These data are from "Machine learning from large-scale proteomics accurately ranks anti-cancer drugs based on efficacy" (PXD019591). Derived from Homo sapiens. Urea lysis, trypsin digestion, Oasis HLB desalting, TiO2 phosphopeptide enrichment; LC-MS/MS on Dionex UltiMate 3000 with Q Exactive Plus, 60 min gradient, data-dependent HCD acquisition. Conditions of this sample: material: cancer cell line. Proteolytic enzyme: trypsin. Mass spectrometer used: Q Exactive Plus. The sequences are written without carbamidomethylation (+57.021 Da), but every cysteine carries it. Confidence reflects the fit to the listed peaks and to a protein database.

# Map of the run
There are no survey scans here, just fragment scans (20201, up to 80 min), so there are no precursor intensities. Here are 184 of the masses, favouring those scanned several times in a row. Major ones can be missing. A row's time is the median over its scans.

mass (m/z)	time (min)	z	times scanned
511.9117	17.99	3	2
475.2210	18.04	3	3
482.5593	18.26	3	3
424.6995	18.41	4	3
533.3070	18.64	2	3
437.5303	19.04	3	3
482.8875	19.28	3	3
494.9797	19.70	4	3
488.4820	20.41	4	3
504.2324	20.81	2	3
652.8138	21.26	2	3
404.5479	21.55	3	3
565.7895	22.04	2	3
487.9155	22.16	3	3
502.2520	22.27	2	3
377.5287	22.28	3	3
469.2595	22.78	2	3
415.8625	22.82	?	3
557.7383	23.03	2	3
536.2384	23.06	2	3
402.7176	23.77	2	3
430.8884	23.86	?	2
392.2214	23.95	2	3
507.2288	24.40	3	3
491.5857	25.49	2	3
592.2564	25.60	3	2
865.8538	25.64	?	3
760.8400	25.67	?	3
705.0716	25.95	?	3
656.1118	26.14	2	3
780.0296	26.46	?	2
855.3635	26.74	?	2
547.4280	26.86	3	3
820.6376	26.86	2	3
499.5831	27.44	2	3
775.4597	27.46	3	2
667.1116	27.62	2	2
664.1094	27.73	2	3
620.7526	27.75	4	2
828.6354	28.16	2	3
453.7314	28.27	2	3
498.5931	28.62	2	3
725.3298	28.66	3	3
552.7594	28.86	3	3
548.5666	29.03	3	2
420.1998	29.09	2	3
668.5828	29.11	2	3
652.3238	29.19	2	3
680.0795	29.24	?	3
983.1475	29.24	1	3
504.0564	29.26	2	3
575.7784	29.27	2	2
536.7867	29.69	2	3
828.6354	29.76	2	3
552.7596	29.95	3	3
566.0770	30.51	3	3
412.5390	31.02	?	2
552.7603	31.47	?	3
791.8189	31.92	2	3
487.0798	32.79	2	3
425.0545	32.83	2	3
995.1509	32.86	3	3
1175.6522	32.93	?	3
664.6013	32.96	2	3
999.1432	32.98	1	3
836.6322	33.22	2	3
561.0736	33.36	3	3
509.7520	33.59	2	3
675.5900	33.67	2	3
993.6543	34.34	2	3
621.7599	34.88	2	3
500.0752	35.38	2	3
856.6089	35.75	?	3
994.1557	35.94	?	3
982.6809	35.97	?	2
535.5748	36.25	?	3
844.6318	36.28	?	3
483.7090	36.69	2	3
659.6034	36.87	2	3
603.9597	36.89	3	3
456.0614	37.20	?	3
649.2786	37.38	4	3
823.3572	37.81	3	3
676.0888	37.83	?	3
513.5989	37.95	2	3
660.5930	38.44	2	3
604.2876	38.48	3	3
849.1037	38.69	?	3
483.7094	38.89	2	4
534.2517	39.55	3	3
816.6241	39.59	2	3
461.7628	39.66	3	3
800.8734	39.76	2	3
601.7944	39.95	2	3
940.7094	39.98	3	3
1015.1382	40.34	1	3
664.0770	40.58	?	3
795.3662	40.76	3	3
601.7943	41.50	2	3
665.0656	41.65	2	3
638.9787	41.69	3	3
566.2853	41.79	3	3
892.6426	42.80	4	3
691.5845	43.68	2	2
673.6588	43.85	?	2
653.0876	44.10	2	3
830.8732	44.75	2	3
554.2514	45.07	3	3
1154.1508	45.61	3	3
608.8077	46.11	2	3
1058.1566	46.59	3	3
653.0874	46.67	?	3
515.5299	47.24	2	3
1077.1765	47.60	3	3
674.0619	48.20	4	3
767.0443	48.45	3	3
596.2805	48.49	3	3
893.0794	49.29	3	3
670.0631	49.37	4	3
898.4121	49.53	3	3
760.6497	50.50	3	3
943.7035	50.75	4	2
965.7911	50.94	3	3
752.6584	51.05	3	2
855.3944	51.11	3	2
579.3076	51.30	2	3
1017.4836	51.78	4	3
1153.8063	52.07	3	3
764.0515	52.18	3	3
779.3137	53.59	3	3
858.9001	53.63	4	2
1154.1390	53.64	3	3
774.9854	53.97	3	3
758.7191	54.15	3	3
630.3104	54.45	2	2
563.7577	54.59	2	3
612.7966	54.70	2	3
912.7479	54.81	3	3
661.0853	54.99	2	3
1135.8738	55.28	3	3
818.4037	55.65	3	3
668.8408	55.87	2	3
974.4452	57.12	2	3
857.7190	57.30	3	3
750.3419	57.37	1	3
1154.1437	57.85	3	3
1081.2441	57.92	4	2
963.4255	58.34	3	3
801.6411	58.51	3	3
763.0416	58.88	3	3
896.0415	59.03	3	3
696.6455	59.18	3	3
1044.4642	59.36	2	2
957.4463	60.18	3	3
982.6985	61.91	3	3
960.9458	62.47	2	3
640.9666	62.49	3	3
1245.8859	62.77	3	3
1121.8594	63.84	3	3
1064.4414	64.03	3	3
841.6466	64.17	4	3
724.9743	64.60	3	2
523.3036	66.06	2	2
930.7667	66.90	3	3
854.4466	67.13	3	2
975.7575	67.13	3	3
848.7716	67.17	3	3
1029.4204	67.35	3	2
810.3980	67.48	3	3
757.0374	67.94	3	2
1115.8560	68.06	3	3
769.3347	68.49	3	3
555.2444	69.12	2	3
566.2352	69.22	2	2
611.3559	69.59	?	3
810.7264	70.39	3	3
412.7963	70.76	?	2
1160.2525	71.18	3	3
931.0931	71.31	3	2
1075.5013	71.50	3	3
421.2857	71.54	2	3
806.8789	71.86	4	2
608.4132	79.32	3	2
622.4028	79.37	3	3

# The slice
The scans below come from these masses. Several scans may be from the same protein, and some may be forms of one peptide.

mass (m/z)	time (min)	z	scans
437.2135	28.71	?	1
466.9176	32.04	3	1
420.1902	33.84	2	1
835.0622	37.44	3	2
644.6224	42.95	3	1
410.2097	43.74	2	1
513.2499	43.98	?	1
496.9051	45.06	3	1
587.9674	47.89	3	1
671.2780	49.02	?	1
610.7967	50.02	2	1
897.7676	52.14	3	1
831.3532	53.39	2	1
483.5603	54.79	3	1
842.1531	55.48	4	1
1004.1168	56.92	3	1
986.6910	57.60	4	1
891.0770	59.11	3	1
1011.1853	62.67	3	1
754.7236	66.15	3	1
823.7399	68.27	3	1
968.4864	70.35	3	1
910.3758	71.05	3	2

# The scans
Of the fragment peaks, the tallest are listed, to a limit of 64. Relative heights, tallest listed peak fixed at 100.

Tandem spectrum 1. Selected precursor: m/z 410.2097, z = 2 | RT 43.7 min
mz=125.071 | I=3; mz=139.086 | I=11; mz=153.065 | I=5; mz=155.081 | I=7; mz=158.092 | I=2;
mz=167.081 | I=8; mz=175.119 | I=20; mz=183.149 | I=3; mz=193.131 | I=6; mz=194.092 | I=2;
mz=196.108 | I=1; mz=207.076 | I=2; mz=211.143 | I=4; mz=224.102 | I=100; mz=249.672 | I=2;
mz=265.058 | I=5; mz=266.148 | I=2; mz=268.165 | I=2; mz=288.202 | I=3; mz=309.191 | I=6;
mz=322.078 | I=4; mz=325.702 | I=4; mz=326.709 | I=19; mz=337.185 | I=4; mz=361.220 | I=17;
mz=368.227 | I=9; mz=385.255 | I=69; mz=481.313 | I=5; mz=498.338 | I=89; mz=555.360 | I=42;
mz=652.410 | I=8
Sequence: S[Phospho]PGLPLR, probability 65%; alternatively S[Phospho]PGLPIR, probability 35%
What each peak is for the leading candidate:
155.081,internal PG
158.092,y1-NH3
167.081,b2-H3PO4
175.119,y1
183.149,internal LP-CO
211.143,internal LP
224.102,b3-H3PO4
249.672,y4++
265.058,b2
268.165,internal PGL
288.202,y2
322.078,b3
326.709,y6++
337.185,b4-H3PO4
361.220,parent-H3PO4++
368.227,y3-NH3
385.255,y3
481.313,y4-NH3
498.338,y4
555.360,y5
652.410,y6

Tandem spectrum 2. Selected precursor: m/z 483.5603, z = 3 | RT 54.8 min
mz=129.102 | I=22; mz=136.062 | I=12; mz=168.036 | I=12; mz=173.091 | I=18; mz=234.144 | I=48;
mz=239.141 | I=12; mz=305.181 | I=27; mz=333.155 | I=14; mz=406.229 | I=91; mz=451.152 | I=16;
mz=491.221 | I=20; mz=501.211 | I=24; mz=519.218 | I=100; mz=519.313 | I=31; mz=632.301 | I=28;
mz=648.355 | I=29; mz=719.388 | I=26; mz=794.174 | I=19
Sequence: TGS[Phospho]YGALAEITASK, probability 55%; alternatively T[Phospho]GSYGALAEITASK, probability 40%
What each peak is for the leading candidate:
129.102,y1-H2O
173.091,internal TA
234.144,y2
305.181,y3
406.229,y4
519.218,b6-H3PO4
519.313,y5
632.301,b7-H3PO4
648.355,y6
719.388,y7

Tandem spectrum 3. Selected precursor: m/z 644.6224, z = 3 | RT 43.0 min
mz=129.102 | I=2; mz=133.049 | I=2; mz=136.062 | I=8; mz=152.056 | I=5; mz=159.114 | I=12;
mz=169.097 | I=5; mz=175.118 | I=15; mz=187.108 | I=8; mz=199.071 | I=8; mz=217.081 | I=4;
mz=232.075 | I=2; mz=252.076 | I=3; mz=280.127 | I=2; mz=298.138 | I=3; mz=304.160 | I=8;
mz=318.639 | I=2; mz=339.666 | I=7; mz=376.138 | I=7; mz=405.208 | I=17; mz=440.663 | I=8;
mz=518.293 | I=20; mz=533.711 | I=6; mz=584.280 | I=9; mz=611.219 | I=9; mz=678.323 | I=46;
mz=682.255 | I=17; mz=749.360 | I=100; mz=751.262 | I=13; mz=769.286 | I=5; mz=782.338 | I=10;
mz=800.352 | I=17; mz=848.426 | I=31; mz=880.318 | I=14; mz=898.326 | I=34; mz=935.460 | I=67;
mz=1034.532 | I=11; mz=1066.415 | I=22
Sequence: KGS[Phospho]SGNASEVSVACLTER, probability 50%; alternatively KGSS[Phospho]GNASEVSVACLTER, probability 50%
What each peak is for the leading candidate:
159.114,internal VS-CO
169.097,b2-NH3
175.118,y1
187.108,internal VS
199.071,internal SE-H2O
217.081,internal SE
232.075,internal AC
304.160,y2
339.666,y5++
376.138,b8-H2O++
405.208,y3
440.663,b9-H2O++
518.293,y4
533.711,b11-H2O++
584.280,b7-H3PO4
611.219,b6
678.323,y5
682.255,b7
749.360,y6
769.286,b8
800.352,b9-H3PO4
848.426,y7
880.318,b9-H2O
898.326,b9
935.460,y8
1034.532,y9
1066.415,b11-H2O

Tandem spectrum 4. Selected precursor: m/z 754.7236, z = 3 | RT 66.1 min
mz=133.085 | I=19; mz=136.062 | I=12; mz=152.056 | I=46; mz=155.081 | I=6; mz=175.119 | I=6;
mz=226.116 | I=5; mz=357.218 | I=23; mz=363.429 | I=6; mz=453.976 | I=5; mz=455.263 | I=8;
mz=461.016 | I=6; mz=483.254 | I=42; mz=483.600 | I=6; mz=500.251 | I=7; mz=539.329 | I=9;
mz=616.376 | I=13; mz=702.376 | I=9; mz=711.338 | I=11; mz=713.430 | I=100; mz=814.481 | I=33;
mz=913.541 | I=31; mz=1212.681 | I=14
Sequence: AS[Phospho]TAGLPTTLGPAMVTPGVATIR, probability 60%; alternatively AST[Phospho]AGLPTTLGPAMVTPGVATIR, probability 25%; alternatively something unlisted, probability 15%
What each peak is for the leading candidate:
155.081,internal GP
175.119,y1
226.116,internal GPA
357.218,y7++
483.254,b6-H3PO4
500.251,internal PAMVT
616.376,y6
713.430,y7
814.481,y8
913.541,y9
1212.681,y12

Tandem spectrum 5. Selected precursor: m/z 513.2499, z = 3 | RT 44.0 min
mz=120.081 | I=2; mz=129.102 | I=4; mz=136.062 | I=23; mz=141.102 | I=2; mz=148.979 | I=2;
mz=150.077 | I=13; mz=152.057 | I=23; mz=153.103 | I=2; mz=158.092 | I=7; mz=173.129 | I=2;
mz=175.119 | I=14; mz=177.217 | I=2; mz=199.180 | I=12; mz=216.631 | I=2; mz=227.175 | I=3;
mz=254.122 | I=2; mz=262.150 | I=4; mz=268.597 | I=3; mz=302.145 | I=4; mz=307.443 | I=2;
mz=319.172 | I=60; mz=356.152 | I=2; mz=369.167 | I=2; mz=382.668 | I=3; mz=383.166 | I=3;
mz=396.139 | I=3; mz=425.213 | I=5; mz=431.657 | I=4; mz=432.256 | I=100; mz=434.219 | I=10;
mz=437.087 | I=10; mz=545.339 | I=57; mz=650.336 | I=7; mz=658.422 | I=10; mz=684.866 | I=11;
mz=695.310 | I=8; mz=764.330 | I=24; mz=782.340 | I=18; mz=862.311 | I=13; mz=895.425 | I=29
Sequence: APS[Phospho]RDEGSLLLGSR, probability 95%
What each peak is:
141.102,a2
158.092,y1-NH3
175.119,y1
199.180,internal LL-CO
216.631,y4++
227.175,internal LL
262.150,y2
302.145,y3-NH3
319.172,y3
431.657,b8-H2O++
432.256,y4
545.339,y5
658.422,y6
684.866,y13-H3PO4++
695.310,b7-H3PO4
782.340,b8-H3PO4
862.311,b8-H2O
895.425,b9-H3PO4

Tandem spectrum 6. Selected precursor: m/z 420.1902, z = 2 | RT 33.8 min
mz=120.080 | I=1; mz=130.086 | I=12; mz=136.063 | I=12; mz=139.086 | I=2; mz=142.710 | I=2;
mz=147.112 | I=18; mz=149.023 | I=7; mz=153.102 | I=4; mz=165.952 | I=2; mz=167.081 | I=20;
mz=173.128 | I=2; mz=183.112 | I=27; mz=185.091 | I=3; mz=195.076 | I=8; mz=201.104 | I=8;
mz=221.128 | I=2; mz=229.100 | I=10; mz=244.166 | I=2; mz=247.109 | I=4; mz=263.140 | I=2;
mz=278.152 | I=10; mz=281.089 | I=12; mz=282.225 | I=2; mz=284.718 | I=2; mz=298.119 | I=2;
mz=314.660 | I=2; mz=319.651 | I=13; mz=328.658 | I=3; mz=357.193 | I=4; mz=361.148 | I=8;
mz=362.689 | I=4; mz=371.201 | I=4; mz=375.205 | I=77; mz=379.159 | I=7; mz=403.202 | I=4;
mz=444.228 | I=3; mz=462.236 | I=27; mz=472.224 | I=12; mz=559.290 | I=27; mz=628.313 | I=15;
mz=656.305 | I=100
Sequence: LS[Phospho]PSPMK, probability 99%
What each peak is:
130.086,y1-NH3
147.112,y1
167.081,internal PS-H2O
183.112,b2-H3PO4
185.091,internal PS
201.104,internal PM-CO
229.100,internal PM
278.152,y2
281.089,b2
314.660,y6-H3PO4++
357.193,y3-H2O
371.201,parent-H3PO4++
375.205,y3
444.228,y4-H2O
462.236,y4
559.290,y5
628.313,y6-H3PO4

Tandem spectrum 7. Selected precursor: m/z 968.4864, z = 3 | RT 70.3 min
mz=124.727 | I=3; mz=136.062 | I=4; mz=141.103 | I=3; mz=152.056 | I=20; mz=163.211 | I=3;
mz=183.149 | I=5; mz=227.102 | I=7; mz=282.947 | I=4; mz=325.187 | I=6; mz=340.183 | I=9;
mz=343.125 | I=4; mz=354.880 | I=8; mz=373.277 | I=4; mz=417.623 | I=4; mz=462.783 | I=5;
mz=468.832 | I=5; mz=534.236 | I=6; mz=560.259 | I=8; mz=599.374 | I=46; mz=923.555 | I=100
Sequence: DGSTLTLQTPSS[Phospho]PILCTQPAGVPEILK, probability 20%; alternatively DGSTLTLQT[Phospho]PSSPILCTQPAGVPEILK, probability 15%; alternatively DGSTLTLQTPSSPILCT[Phospho]QPAGVPEILK, probability 5%; alternatively DGSTLTLQTPS[Phospho]SPILCTQPAGVPEILK, probability 5%; alternatively something unlisted, probability 55%
What each peak is for the leading candidate:
227.102,internal PE
325.187,internal PAGV
343.125,b4-H2O
373.277,y3
599.374,y5
923.555,y9

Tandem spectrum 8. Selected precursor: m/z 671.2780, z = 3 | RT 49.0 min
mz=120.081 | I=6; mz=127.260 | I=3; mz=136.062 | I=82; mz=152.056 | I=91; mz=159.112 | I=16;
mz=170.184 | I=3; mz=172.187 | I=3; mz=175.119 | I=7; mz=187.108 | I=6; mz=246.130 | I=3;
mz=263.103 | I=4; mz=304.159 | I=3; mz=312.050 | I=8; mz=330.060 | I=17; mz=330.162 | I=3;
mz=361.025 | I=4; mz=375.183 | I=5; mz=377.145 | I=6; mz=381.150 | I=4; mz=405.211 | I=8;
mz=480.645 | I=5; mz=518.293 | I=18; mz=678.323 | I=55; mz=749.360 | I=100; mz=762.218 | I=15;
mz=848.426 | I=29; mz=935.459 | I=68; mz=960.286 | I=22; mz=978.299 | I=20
Sequence: KGS[Phospho]S[Phospho]GNASEVSVACLTER, probability 95%
What each peak is:
159.112,internal VS-CO
175.119,y1
187.108,internal VS
304.159,y2
375.183,y6++
405.211,y3
480.645,b9-H2O++
518.293,y4
678.323,y5
749.360,y6
762.218,b7
848.426,y7
935.459,y8
960.286,b9-H2O
978.299,b9

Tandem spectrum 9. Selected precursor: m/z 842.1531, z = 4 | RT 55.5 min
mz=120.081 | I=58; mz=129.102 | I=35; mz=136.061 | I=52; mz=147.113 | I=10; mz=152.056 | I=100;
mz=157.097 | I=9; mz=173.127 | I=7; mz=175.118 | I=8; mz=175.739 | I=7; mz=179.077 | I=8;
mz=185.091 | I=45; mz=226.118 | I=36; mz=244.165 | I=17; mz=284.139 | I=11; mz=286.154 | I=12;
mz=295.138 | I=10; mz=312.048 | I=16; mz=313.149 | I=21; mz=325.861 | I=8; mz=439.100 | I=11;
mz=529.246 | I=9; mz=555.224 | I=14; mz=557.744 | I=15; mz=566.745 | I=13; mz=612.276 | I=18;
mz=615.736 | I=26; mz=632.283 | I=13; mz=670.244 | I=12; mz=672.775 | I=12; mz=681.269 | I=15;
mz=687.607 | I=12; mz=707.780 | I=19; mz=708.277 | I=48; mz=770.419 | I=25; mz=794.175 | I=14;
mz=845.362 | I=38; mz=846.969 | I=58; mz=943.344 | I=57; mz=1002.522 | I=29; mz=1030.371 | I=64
Sequence: IKKPSLVSDLPWEGAAPQSPSFSGSEDSGS[Phospho]PK, probability 80%; alternatively IKKPSLVSDLPWEGAAPQSPSFSGSEDS[Phospho]GSPK, probability 10%
What each peak is for the leading candidate:
120.081,F immonium
129.102,y1-H2O
147.113,y1
157.097,y3-H3PO4++
244.165,y2
295.138,internal PQS-H2O
313.149,internal PQS
555.224,y5
612.276,internal PWEGAA
632.283,y13-H3PO4++
670.244,y6
681.269,y13++
845.362,y9-H3PO4
846.969,b16++
943.344,y9
1030.371,y10

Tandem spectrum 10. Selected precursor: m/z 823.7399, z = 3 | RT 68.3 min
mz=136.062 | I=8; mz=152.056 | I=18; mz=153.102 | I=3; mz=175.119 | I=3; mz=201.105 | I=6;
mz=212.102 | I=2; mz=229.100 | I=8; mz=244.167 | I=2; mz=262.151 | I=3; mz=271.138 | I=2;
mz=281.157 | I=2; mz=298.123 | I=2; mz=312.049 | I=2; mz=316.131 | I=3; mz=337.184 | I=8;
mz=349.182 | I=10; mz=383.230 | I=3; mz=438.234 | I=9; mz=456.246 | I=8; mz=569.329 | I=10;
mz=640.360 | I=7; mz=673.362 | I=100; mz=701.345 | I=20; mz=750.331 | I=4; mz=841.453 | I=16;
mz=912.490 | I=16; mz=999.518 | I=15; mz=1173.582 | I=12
Sequence: LSVSSLLAAGAPMSSSAS[Phospho]VPNLSSR, probability 90%
What each peak is:
175.119,y1
201.105,internal PM-CO
212.102,internal PN
229.100,internal PM
262.151,y2
271.138,internal AAGA
298.123,internal PMS-H2O
316.131,internal PMS
337.184,y6++
349.182,y3
456.246,b5-H2O
569.329,b6-H2O
673.362,y6
701.345,y14-H3PO4++
750.331,y14++
841.453,y8-H3PO4
912.490,y9-H3PO4
999.518,y10-H3PO4
1173.582,y12-H3PO4

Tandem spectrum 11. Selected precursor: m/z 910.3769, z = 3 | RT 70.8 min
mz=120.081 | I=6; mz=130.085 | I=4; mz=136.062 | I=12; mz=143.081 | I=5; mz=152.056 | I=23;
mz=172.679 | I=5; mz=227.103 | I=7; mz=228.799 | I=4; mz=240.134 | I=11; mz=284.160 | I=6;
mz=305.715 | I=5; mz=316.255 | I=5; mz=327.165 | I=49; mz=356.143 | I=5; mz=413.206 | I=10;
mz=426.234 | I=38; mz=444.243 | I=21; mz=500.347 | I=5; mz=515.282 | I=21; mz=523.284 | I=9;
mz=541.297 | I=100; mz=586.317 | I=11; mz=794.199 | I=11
Sequence: unassigned

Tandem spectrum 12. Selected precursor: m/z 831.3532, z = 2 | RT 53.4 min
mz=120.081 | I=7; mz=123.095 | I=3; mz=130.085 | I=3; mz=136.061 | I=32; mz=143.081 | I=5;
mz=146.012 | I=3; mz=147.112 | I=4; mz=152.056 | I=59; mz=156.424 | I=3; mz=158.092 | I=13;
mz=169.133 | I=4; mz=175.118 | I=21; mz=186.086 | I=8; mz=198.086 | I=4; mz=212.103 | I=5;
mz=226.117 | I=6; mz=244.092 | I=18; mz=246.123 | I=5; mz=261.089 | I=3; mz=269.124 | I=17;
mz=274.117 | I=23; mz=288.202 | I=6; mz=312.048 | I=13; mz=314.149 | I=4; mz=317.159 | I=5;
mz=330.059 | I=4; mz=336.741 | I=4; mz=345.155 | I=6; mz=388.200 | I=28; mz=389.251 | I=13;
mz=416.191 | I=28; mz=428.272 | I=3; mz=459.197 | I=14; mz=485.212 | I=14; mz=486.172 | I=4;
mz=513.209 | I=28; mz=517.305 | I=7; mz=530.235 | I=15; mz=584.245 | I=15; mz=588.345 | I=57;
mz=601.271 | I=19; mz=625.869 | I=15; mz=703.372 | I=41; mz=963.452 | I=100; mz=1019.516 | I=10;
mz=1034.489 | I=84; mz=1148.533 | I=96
Sequence: AAS[Phospho]GFNAMEDAQTLR, probability 99%
What each peak is:
120.081,F immonium
143.081,b2
158.092,y1-NH3
175.118,y1
186.086,internal NA
212.103,b3-H3PO4
261.089,internal ME
269.124,b4-H3PO4
288.202,y2
389.251,y3
416.191,b5-H3PO4
517.305,y4
530.235,b6-H3PO4
588.345,y5
601.271,b7-H3PO4
703.372,y6
963.452,y8
1034.489,y9
1148.533,y10

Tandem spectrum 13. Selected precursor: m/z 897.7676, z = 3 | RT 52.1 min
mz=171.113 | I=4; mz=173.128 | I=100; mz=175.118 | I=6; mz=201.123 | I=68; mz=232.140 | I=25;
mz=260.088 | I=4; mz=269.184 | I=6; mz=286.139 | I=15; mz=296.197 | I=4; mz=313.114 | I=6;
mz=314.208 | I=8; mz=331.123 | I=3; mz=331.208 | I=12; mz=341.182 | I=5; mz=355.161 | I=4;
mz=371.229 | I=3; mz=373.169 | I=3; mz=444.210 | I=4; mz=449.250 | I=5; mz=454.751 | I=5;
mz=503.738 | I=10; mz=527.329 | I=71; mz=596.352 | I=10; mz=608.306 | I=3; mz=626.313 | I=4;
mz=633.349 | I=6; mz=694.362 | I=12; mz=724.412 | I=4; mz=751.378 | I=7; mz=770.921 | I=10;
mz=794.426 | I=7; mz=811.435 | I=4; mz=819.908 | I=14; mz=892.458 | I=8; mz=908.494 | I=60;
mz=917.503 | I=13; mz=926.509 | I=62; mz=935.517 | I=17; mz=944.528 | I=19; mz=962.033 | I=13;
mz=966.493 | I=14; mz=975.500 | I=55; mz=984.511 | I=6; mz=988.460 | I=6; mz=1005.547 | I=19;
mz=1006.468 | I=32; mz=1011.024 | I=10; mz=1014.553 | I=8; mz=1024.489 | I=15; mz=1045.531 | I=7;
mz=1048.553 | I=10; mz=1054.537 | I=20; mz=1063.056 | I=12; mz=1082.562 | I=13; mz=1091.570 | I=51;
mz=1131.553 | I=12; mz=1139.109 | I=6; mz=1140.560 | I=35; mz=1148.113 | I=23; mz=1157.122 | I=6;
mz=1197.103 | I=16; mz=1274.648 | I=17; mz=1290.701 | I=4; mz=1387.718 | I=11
Sequence: SLLGDSAPTLHLNKGT[Phospho]PSQS[Phospho]PVVGR, probability 98%
What each peak is:
171.113,internal LG
173.128,a2
175.118,y1
201.123,b2
232.140,y2
260.088,internal GDS
286.139,internal LGD
296.197,b3-H2O
314.208,b3
331.123,internal GDSA
331.208,y3
371.229,b4
373.169,internal LGDS
449.250,internal PTLH
454.751,y9-H3PO4++
503.738,y9++
527.329,y5
596.352,y6-H3PO4
626.313,b7-H2O
751.378,y14-H3PO4++
794.426,b16-H3PO4++
811.435,y8-H3PO4
819.908,y15-H3PO4++
908.494,y9-H3PO4
975.500,y18-H3PO4++
988.460,y9-H2O
1006.468,y9
1011.024,y19-H3PO4++
1024.489,y18++
1054.537,y20-H3PO4++
1140.560,y22-H3PO4++
1197.103,y23-H3PO4++

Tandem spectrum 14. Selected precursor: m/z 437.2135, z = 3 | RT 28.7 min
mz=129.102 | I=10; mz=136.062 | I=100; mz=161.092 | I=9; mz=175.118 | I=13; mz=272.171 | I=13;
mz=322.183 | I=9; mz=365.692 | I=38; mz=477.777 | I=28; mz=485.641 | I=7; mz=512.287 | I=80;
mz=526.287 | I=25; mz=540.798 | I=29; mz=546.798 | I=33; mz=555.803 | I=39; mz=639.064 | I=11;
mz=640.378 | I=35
Sequence: TSS[Phospho]ASRPASLPR, probability 95%
What each peak is:
161.092,a2
175.118,y1
272.171,y2
477.777,y9++
512.287,y10-H3PO4++
555.803,y11-H3PO4++
640.378,y6

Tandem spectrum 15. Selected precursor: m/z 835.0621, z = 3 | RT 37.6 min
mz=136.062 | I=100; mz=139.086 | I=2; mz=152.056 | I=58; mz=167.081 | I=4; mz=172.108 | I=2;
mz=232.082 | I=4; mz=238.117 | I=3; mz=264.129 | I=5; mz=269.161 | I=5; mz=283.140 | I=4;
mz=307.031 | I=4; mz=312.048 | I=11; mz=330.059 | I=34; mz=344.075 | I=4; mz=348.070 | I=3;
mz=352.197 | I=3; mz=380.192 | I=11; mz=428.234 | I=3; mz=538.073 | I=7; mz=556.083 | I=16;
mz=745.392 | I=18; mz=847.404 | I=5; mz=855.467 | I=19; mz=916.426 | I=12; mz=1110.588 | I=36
Sequence: S[Phospho]PPTQHTGQPPGQPSAPSQLSAPR, probability 90%
What each peak is:
167.081,b2-H3PO4
172.108,y3++
283.140,internal GQP
380.192,internal GQPP
428.234,y8++
745.392,y15++
855.467,y8
916.426,b9-H3PO4
1110.588,y11

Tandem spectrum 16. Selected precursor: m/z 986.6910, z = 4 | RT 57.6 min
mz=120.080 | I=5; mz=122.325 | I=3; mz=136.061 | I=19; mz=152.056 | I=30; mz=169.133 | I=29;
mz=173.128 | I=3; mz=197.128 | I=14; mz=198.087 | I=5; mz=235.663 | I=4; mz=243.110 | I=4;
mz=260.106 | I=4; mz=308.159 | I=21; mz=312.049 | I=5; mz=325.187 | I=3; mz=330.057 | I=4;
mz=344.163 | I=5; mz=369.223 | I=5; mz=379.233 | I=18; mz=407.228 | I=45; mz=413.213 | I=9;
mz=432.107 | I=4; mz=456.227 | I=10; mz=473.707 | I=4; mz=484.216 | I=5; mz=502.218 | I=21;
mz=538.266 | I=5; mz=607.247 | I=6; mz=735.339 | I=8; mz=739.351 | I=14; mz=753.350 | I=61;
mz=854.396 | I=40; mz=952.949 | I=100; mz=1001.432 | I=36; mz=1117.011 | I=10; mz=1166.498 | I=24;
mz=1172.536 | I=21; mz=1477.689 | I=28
Sequence: [Gln->pyro-Glu]-QVPVMQGTGM[Oxidation]QGASIQGGS[Phospho]QPGGFSPGQNQVTPQDHEK, probability 50%; alternatively [Gln->pyro-Glu]-QVPVM[Oxidation]QGTGMQGASIQGGSQPGGFS[Phospho]PGQNQVTPQDHEK, probability 10%; alternatively something unlisted, probability 40%
What each peak is for the leading candidate:
120.080,F immonium
169.133,internal VP-CO
197.128,internal VP
243.110,internal QN
260.106,internal MQ
308.159,b3
379.233,a4
407.228,b4
413.213,y3
456.227,internal PVMQ
538.266,b5
607.247,internal PQDHE
735.339,y6-H2O
739.351,y13++
753.350,y6
854.396,y7
952.949,y18-H2O++
1166.498,y22++
1477.689,y13

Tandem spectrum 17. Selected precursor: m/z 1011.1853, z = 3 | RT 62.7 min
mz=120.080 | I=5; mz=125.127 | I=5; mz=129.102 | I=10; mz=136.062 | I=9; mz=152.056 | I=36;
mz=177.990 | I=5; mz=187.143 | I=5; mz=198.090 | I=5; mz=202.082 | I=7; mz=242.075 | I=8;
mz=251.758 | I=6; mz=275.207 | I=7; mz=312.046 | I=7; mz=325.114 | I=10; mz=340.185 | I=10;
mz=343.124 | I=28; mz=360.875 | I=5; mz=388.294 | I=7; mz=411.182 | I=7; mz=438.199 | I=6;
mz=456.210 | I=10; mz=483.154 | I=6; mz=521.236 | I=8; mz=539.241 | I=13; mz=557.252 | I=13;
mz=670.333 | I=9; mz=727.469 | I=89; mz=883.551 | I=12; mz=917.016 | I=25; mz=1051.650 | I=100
Sequence: DGSTLTLQTPSS[Phospho]PILCTQPAGVPEILKK, probability 50%; alternatively DGSTLTLQTPSSPILCT[Phospho]QPAGVPEILKK, probability 5%; alternatively something unlisted, probability 45%
What each peak is for the leading candidate:
129.102,y1-H2O
242.075,b3-H2O
275.207,y2
340.185,internal PEI
343.124,b4-H2O
388.294,y3
456.210,b5-H2O
557.252,b6-H2O
727.469,y6
917.016,y17-H3PO4++
1051.650,y10

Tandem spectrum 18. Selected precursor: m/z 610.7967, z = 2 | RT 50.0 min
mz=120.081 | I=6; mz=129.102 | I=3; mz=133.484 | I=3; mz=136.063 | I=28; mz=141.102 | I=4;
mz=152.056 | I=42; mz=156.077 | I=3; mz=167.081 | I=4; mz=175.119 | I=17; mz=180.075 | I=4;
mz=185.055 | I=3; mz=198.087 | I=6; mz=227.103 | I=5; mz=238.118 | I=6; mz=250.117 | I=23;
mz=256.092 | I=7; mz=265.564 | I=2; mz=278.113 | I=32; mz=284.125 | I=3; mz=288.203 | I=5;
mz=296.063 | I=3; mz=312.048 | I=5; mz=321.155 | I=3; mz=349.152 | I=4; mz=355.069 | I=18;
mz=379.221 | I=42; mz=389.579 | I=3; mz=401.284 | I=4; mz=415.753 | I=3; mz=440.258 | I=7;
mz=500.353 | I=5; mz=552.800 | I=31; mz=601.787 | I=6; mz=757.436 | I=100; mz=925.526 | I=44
Sequence: QS[Phospho]PAPCVLLR, probability 99%
What each peak is:
175.119,y1
198.087,b2-H3PO4
288.203,y2
296.063,b2
379.221,y6++
401.284,y3
500.353,y4
601.787,parent-H2O++
757.436,y6
925.526,y8

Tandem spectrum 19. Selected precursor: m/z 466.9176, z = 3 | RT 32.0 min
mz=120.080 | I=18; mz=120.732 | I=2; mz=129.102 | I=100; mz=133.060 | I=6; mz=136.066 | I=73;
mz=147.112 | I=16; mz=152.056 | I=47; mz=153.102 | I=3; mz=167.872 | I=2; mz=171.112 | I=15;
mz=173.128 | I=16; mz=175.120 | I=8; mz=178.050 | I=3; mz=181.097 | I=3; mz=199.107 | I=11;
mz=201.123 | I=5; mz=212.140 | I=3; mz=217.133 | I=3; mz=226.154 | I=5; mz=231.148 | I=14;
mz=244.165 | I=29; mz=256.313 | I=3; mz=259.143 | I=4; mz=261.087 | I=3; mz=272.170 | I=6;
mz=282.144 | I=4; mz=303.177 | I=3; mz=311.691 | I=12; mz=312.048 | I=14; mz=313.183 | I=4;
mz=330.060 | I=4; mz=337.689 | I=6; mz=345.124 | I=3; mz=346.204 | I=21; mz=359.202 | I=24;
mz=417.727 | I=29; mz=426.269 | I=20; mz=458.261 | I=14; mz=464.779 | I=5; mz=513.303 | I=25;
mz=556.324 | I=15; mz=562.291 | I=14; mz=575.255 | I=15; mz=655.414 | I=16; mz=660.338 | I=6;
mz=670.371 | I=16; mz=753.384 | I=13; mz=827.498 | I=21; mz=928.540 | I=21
Sequence: KFPTTATKIS[Phospho]PK, probability 99%
What each peak is:
120.080,F immonium
129.102,y1-H2O
147.112,y1
226.154,y2-H2O
244.165,y2
259.143,b2-NH3
313.183,y3-H3PO4
426.269,y4-H3PO4
464.779,y9-H3PO4++
513.303,y10-H3PO4++
562.291,y10++
655.414,y6-H3PO4
753.384,y6
827.498,y8-H3PO4
928.540,y9-H3PO4

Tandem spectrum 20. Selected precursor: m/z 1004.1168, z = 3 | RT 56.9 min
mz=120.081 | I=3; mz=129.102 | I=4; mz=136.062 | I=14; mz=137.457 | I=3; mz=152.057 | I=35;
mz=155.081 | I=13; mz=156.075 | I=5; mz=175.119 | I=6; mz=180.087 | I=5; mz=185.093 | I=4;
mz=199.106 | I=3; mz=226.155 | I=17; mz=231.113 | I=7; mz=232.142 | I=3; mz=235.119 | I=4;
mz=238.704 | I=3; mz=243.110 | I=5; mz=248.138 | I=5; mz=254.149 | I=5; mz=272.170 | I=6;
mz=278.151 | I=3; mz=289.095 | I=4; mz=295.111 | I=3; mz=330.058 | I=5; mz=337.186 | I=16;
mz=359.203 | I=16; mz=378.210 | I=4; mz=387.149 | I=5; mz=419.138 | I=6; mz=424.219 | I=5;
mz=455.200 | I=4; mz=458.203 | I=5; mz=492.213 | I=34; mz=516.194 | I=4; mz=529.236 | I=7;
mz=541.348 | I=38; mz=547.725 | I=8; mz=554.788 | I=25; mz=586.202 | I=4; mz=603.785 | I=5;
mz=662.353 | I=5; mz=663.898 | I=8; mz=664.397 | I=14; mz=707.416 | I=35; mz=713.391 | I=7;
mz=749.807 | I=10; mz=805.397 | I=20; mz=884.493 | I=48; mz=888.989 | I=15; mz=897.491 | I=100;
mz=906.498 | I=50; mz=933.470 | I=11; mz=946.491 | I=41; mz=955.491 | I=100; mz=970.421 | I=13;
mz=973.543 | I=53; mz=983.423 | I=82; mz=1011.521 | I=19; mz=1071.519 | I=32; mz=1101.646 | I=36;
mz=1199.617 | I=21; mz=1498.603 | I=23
Sequence: T[Phospho]PPRDLPTIPGVTSPSSDEPPMEASQSH, probability 85%; alternatively something unlisted, probability 15%
What each peak is:
156.075,y1
243.110,y2
254.149,internal PGV
278.151,b3-H3PO4
387.149,internal PSSD
419.138,internal SSDE
458.203,y4
492.213,y9++
516.194,internal PSSDE
529.236,y5
547.725,y10-H2O++
662.353,b6-H3PO4
749.807,y14++
805.397,b15++
970.421,y19++
973.543,b9-H3PO4
983.423,y9
1071.519,b9
1498.603,y14

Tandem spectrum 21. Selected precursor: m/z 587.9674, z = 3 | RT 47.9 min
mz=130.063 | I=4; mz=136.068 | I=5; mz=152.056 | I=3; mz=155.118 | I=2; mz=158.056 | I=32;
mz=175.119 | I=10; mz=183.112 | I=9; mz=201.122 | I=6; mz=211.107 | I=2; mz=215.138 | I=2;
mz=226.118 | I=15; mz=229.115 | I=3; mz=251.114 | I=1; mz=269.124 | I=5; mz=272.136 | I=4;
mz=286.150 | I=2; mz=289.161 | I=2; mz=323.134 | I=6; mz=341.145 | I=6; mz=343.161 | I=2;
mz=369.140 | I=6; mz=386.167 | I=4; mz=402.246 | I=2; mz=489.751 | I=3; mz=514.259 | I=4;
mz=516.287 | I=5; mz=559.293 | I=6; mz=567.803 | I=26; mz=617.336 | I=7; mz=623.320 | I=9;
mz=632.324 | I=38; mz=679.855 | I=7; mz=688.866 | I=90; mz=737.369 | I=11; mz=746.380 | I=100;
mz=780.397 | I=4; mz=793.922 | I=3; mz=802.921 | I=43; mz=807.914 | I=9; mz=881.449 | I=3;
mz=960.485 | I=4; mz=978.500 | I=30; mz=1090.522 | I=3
Sequence: [Carbamyl]-NLDIERPTYTNLNR, probability 90%
What each peak is:
158.056,b1
175.119,y1
272.136,y2-NH3
286.150,internal ER
289.161,y2
369.140,b3-NH3
386.167,b3
402.246,y3
489.751,y8++
514.259,internal DIER
516.287,y4
559.293,y9-NH3++
567.803,y9++
617.336,y5
623.320,y10-H2O++
632.324,y10++
679.855,y11-H2O++
688.866,y11++
737.369,b12++
746.380,y12++
780.397,y6
793.922,y13-H2O++
802.921,y13++
881.449,b7
960.485,y8-H2O
978.500,y8

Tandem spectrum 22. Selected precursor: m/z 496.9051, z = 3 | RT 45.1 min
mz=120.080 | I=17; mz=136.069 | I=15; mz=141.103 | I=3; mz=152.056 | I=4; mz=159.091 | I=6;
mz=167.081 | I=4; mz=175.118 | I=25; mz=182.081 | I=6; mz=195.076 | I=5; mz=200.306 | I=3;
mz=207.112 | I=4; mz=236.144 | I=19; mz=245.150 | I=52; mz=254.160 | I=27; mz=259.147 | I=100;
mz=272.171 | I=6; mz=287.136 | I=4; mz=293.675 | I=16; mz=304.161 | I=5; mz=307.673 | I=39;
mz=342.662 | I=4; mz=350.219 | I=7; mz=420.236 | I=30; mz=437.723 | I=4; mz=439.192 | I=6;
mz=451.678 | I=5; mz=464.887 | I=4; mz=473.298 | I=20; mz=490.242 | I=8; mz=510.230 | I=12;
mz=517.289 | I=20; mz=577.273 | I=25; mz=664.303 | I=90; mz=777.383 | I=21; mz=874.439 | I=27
Sequence: RPPS[Phospho]PPLSSWER, probability 99%
What each peak is:
159.091,W immonium
175.118,y1
254.160,b2
259.147,b5-H3PO4++
287.136,y2-NH3
304.161,y2
307.673,b6-H3PO4++
420.236,b4-H3PO4
437.723,y7++
490.242,y3
517.289,b5-H3PO4
577.273,y4
664.303,y5
777.383,y6
874.439,y7

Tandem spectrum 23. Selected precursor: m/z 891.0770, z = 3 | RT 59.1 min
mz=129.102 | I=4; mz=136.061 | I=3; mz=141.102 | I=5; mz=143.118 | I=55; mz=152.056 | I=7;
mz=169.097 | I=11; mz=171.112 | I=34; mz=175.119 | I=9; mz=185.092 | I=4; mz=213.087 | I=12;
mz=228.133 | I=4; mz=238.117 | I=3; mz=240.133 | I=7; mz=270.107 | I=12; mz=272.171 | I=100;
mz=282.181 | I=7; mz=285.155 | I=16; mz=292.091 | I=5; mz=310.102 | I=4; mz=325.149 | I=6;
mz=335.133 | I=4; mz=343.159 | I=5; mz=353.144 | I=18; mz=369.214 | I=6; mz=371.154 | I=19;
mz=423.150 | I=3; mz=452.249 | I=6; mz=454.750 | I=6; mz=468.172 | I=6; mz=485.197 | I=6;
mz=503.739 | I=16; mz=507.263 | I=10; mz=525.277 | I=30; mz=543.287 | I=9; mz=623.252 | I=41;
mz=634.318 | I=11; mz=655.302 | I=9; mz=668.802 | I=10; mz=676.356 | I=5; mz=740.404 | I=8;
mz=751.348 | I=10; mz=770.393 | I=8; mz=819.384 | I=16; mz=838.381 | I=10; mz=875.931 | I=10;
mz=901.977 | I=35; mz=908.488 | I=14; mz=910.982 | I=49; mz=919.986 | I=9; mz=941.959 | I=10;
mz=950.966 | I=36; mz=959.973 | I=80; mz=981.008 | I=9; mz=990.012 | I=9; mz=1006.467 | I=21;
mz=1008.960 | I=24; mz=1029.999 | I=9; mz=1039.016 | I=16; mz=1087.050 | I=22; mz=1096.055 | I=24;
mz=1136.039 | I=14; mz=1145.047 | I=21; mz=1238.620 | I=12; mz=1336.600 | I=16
Sequence: GLNPDGTPALSTLGGFS[Phospho]PASKPSS[Phospho]PR, probability 90%; alternatively GLNPDGTPALSTLGGFS[Phospho]PASKPS[Phospho]SPR, probability 5%
What each peak is for the leading candidate:
141.102,internal PA-CO
143.118,a2
169.097,internal PA
171.112,b2
175.119,y1
185.092,internal PS
213.087,internal PD
228.133,internal LN
270.107,internal PDG
272.171,y2
282.181,internal PAL
285.155,b3
369.214,internal PALS
371.154,internal PDGT
454.750,y9-H3PO4++
503.739,y9++
525.277,y5-H3PO4
623.252,y5
655.302,b7
668.802,y13-H3PO4++
740.404,y7-H3PO4
751.348,y6
819.384,y16-H3PO4++
838.381,y7
875.931,y17-H3PO4++
908.488,y9-H3PO4
959.973,y19-H3PO4++
1006.467,y9
1008.960,y19++
1145.047,y23-H3PO4++
1336.600,y13-H3PO4

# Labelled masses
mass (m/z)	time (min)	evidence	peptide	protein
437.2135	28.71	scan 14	TSS[Phospho]ASRPASLPR	SPECC1L
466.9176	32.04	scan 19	KFPTTATKIS[Phospho]PK	PPP1R12A
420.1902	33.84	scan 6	LS[Phospho]PSPMK	SPECC1L
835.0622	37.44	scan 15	S[Phospho]PPTQHTGQPPGQPSAPSQLSAPR	ARHGAP17
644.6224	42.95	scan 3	KGS[Phospho]SGNASEVSVACLTER (site uncertain)	SPECC1L
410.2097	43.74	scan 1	S[Phospho]PGLPLR (I or L uncertain)	PPFIA3 (or a close relative)
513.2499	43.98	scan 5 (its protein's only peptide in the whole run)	APS[Phospho]RDEGSLLLGSR	LRRC41 (rests on one peptide)
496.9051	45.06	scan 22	RPPS[Phospho]PPLSSWER	KIF1C
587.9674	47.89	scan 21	[Carbamyl]-NLDIERPTYTNLNR	TUBA1B (or a close relative)
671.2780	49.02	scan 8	KGS[Phospho]S[Phospho]GNASEVSVACLTER	SPECC1L
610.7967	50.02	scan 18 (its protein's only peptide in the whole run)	QS[Phospho]PAPCVLLR	FHOD1 (rests on one peptide)
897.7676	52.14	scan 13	SLLGDSAPTLHLNKGT[Phospho]PSQS[Phospho]PVVGR	AGFG1
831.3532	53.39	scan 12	AAS[Phospho]GFNAMEDAQTLR	ANXA4
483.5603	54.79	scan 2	TGS[Phospho]YGALAEITASK (site uncertain)	PPP1R12A
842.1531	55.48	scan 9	IKKPSLVSDLPWEGAAPQSPSFSGSEDSGS[Phospho]PK (site uncertain)	SNTB2
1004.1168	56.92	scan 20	T[Phospho]PPRDLPTIPGVTSPSSDEPPMEASQSH	EIF4EBP1
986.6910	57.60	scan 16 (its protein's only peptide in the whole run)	[Gln->pyro-Glu]-QVPVMQGTGM[Oxidation]QGASIQGGS[Phospho]QPGGFSPGQNQVTPQDHEK (only a guess)	CSTF2, if the peptide is right (rests on one peptide)
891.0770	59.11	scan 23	GLNPDGTPALSTLGGFS[Phospho]PASKPSS[Phospho]PR (site uncertain)	CCNL1
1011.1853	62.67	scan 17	DGSTLTLQTPSS[Phospho]PILCTQPAGVPEILKK (only a guess)	NFAT5, if the peptide is right
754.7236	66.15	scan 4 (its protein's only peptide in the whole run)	AS[Phospho]TAGLPTTLGPAMVTPGVATIR (site uncertain)	MTSS1 (rests on one peptide)
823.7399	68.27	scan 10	LSVSSLLAAGAPMSSSAS[Phospho]VPNLSSR	HECTD1
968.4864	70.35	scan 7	DGSTLTLQTPSS[Phospho]PILCTQPAGVPEILK (only a guess)	NFAT5, if the peptide is right
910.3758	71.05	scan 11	not assigned	-

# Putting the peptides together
- Scans 2 and 19: 2 peptides of Protein phosphatase 1 regulatory subunit 12A (PPP1R12A, O14974). These scans cover residues 413-424 and 443-456 of its 1030 residues.
- Scans 3, 6, 8 and 14: 3 peptides of Cytospin-A (SPECC1L, Q69YQ0). These scans cover residues 382-399, 867-873 and 920-931 of its 1117 residues.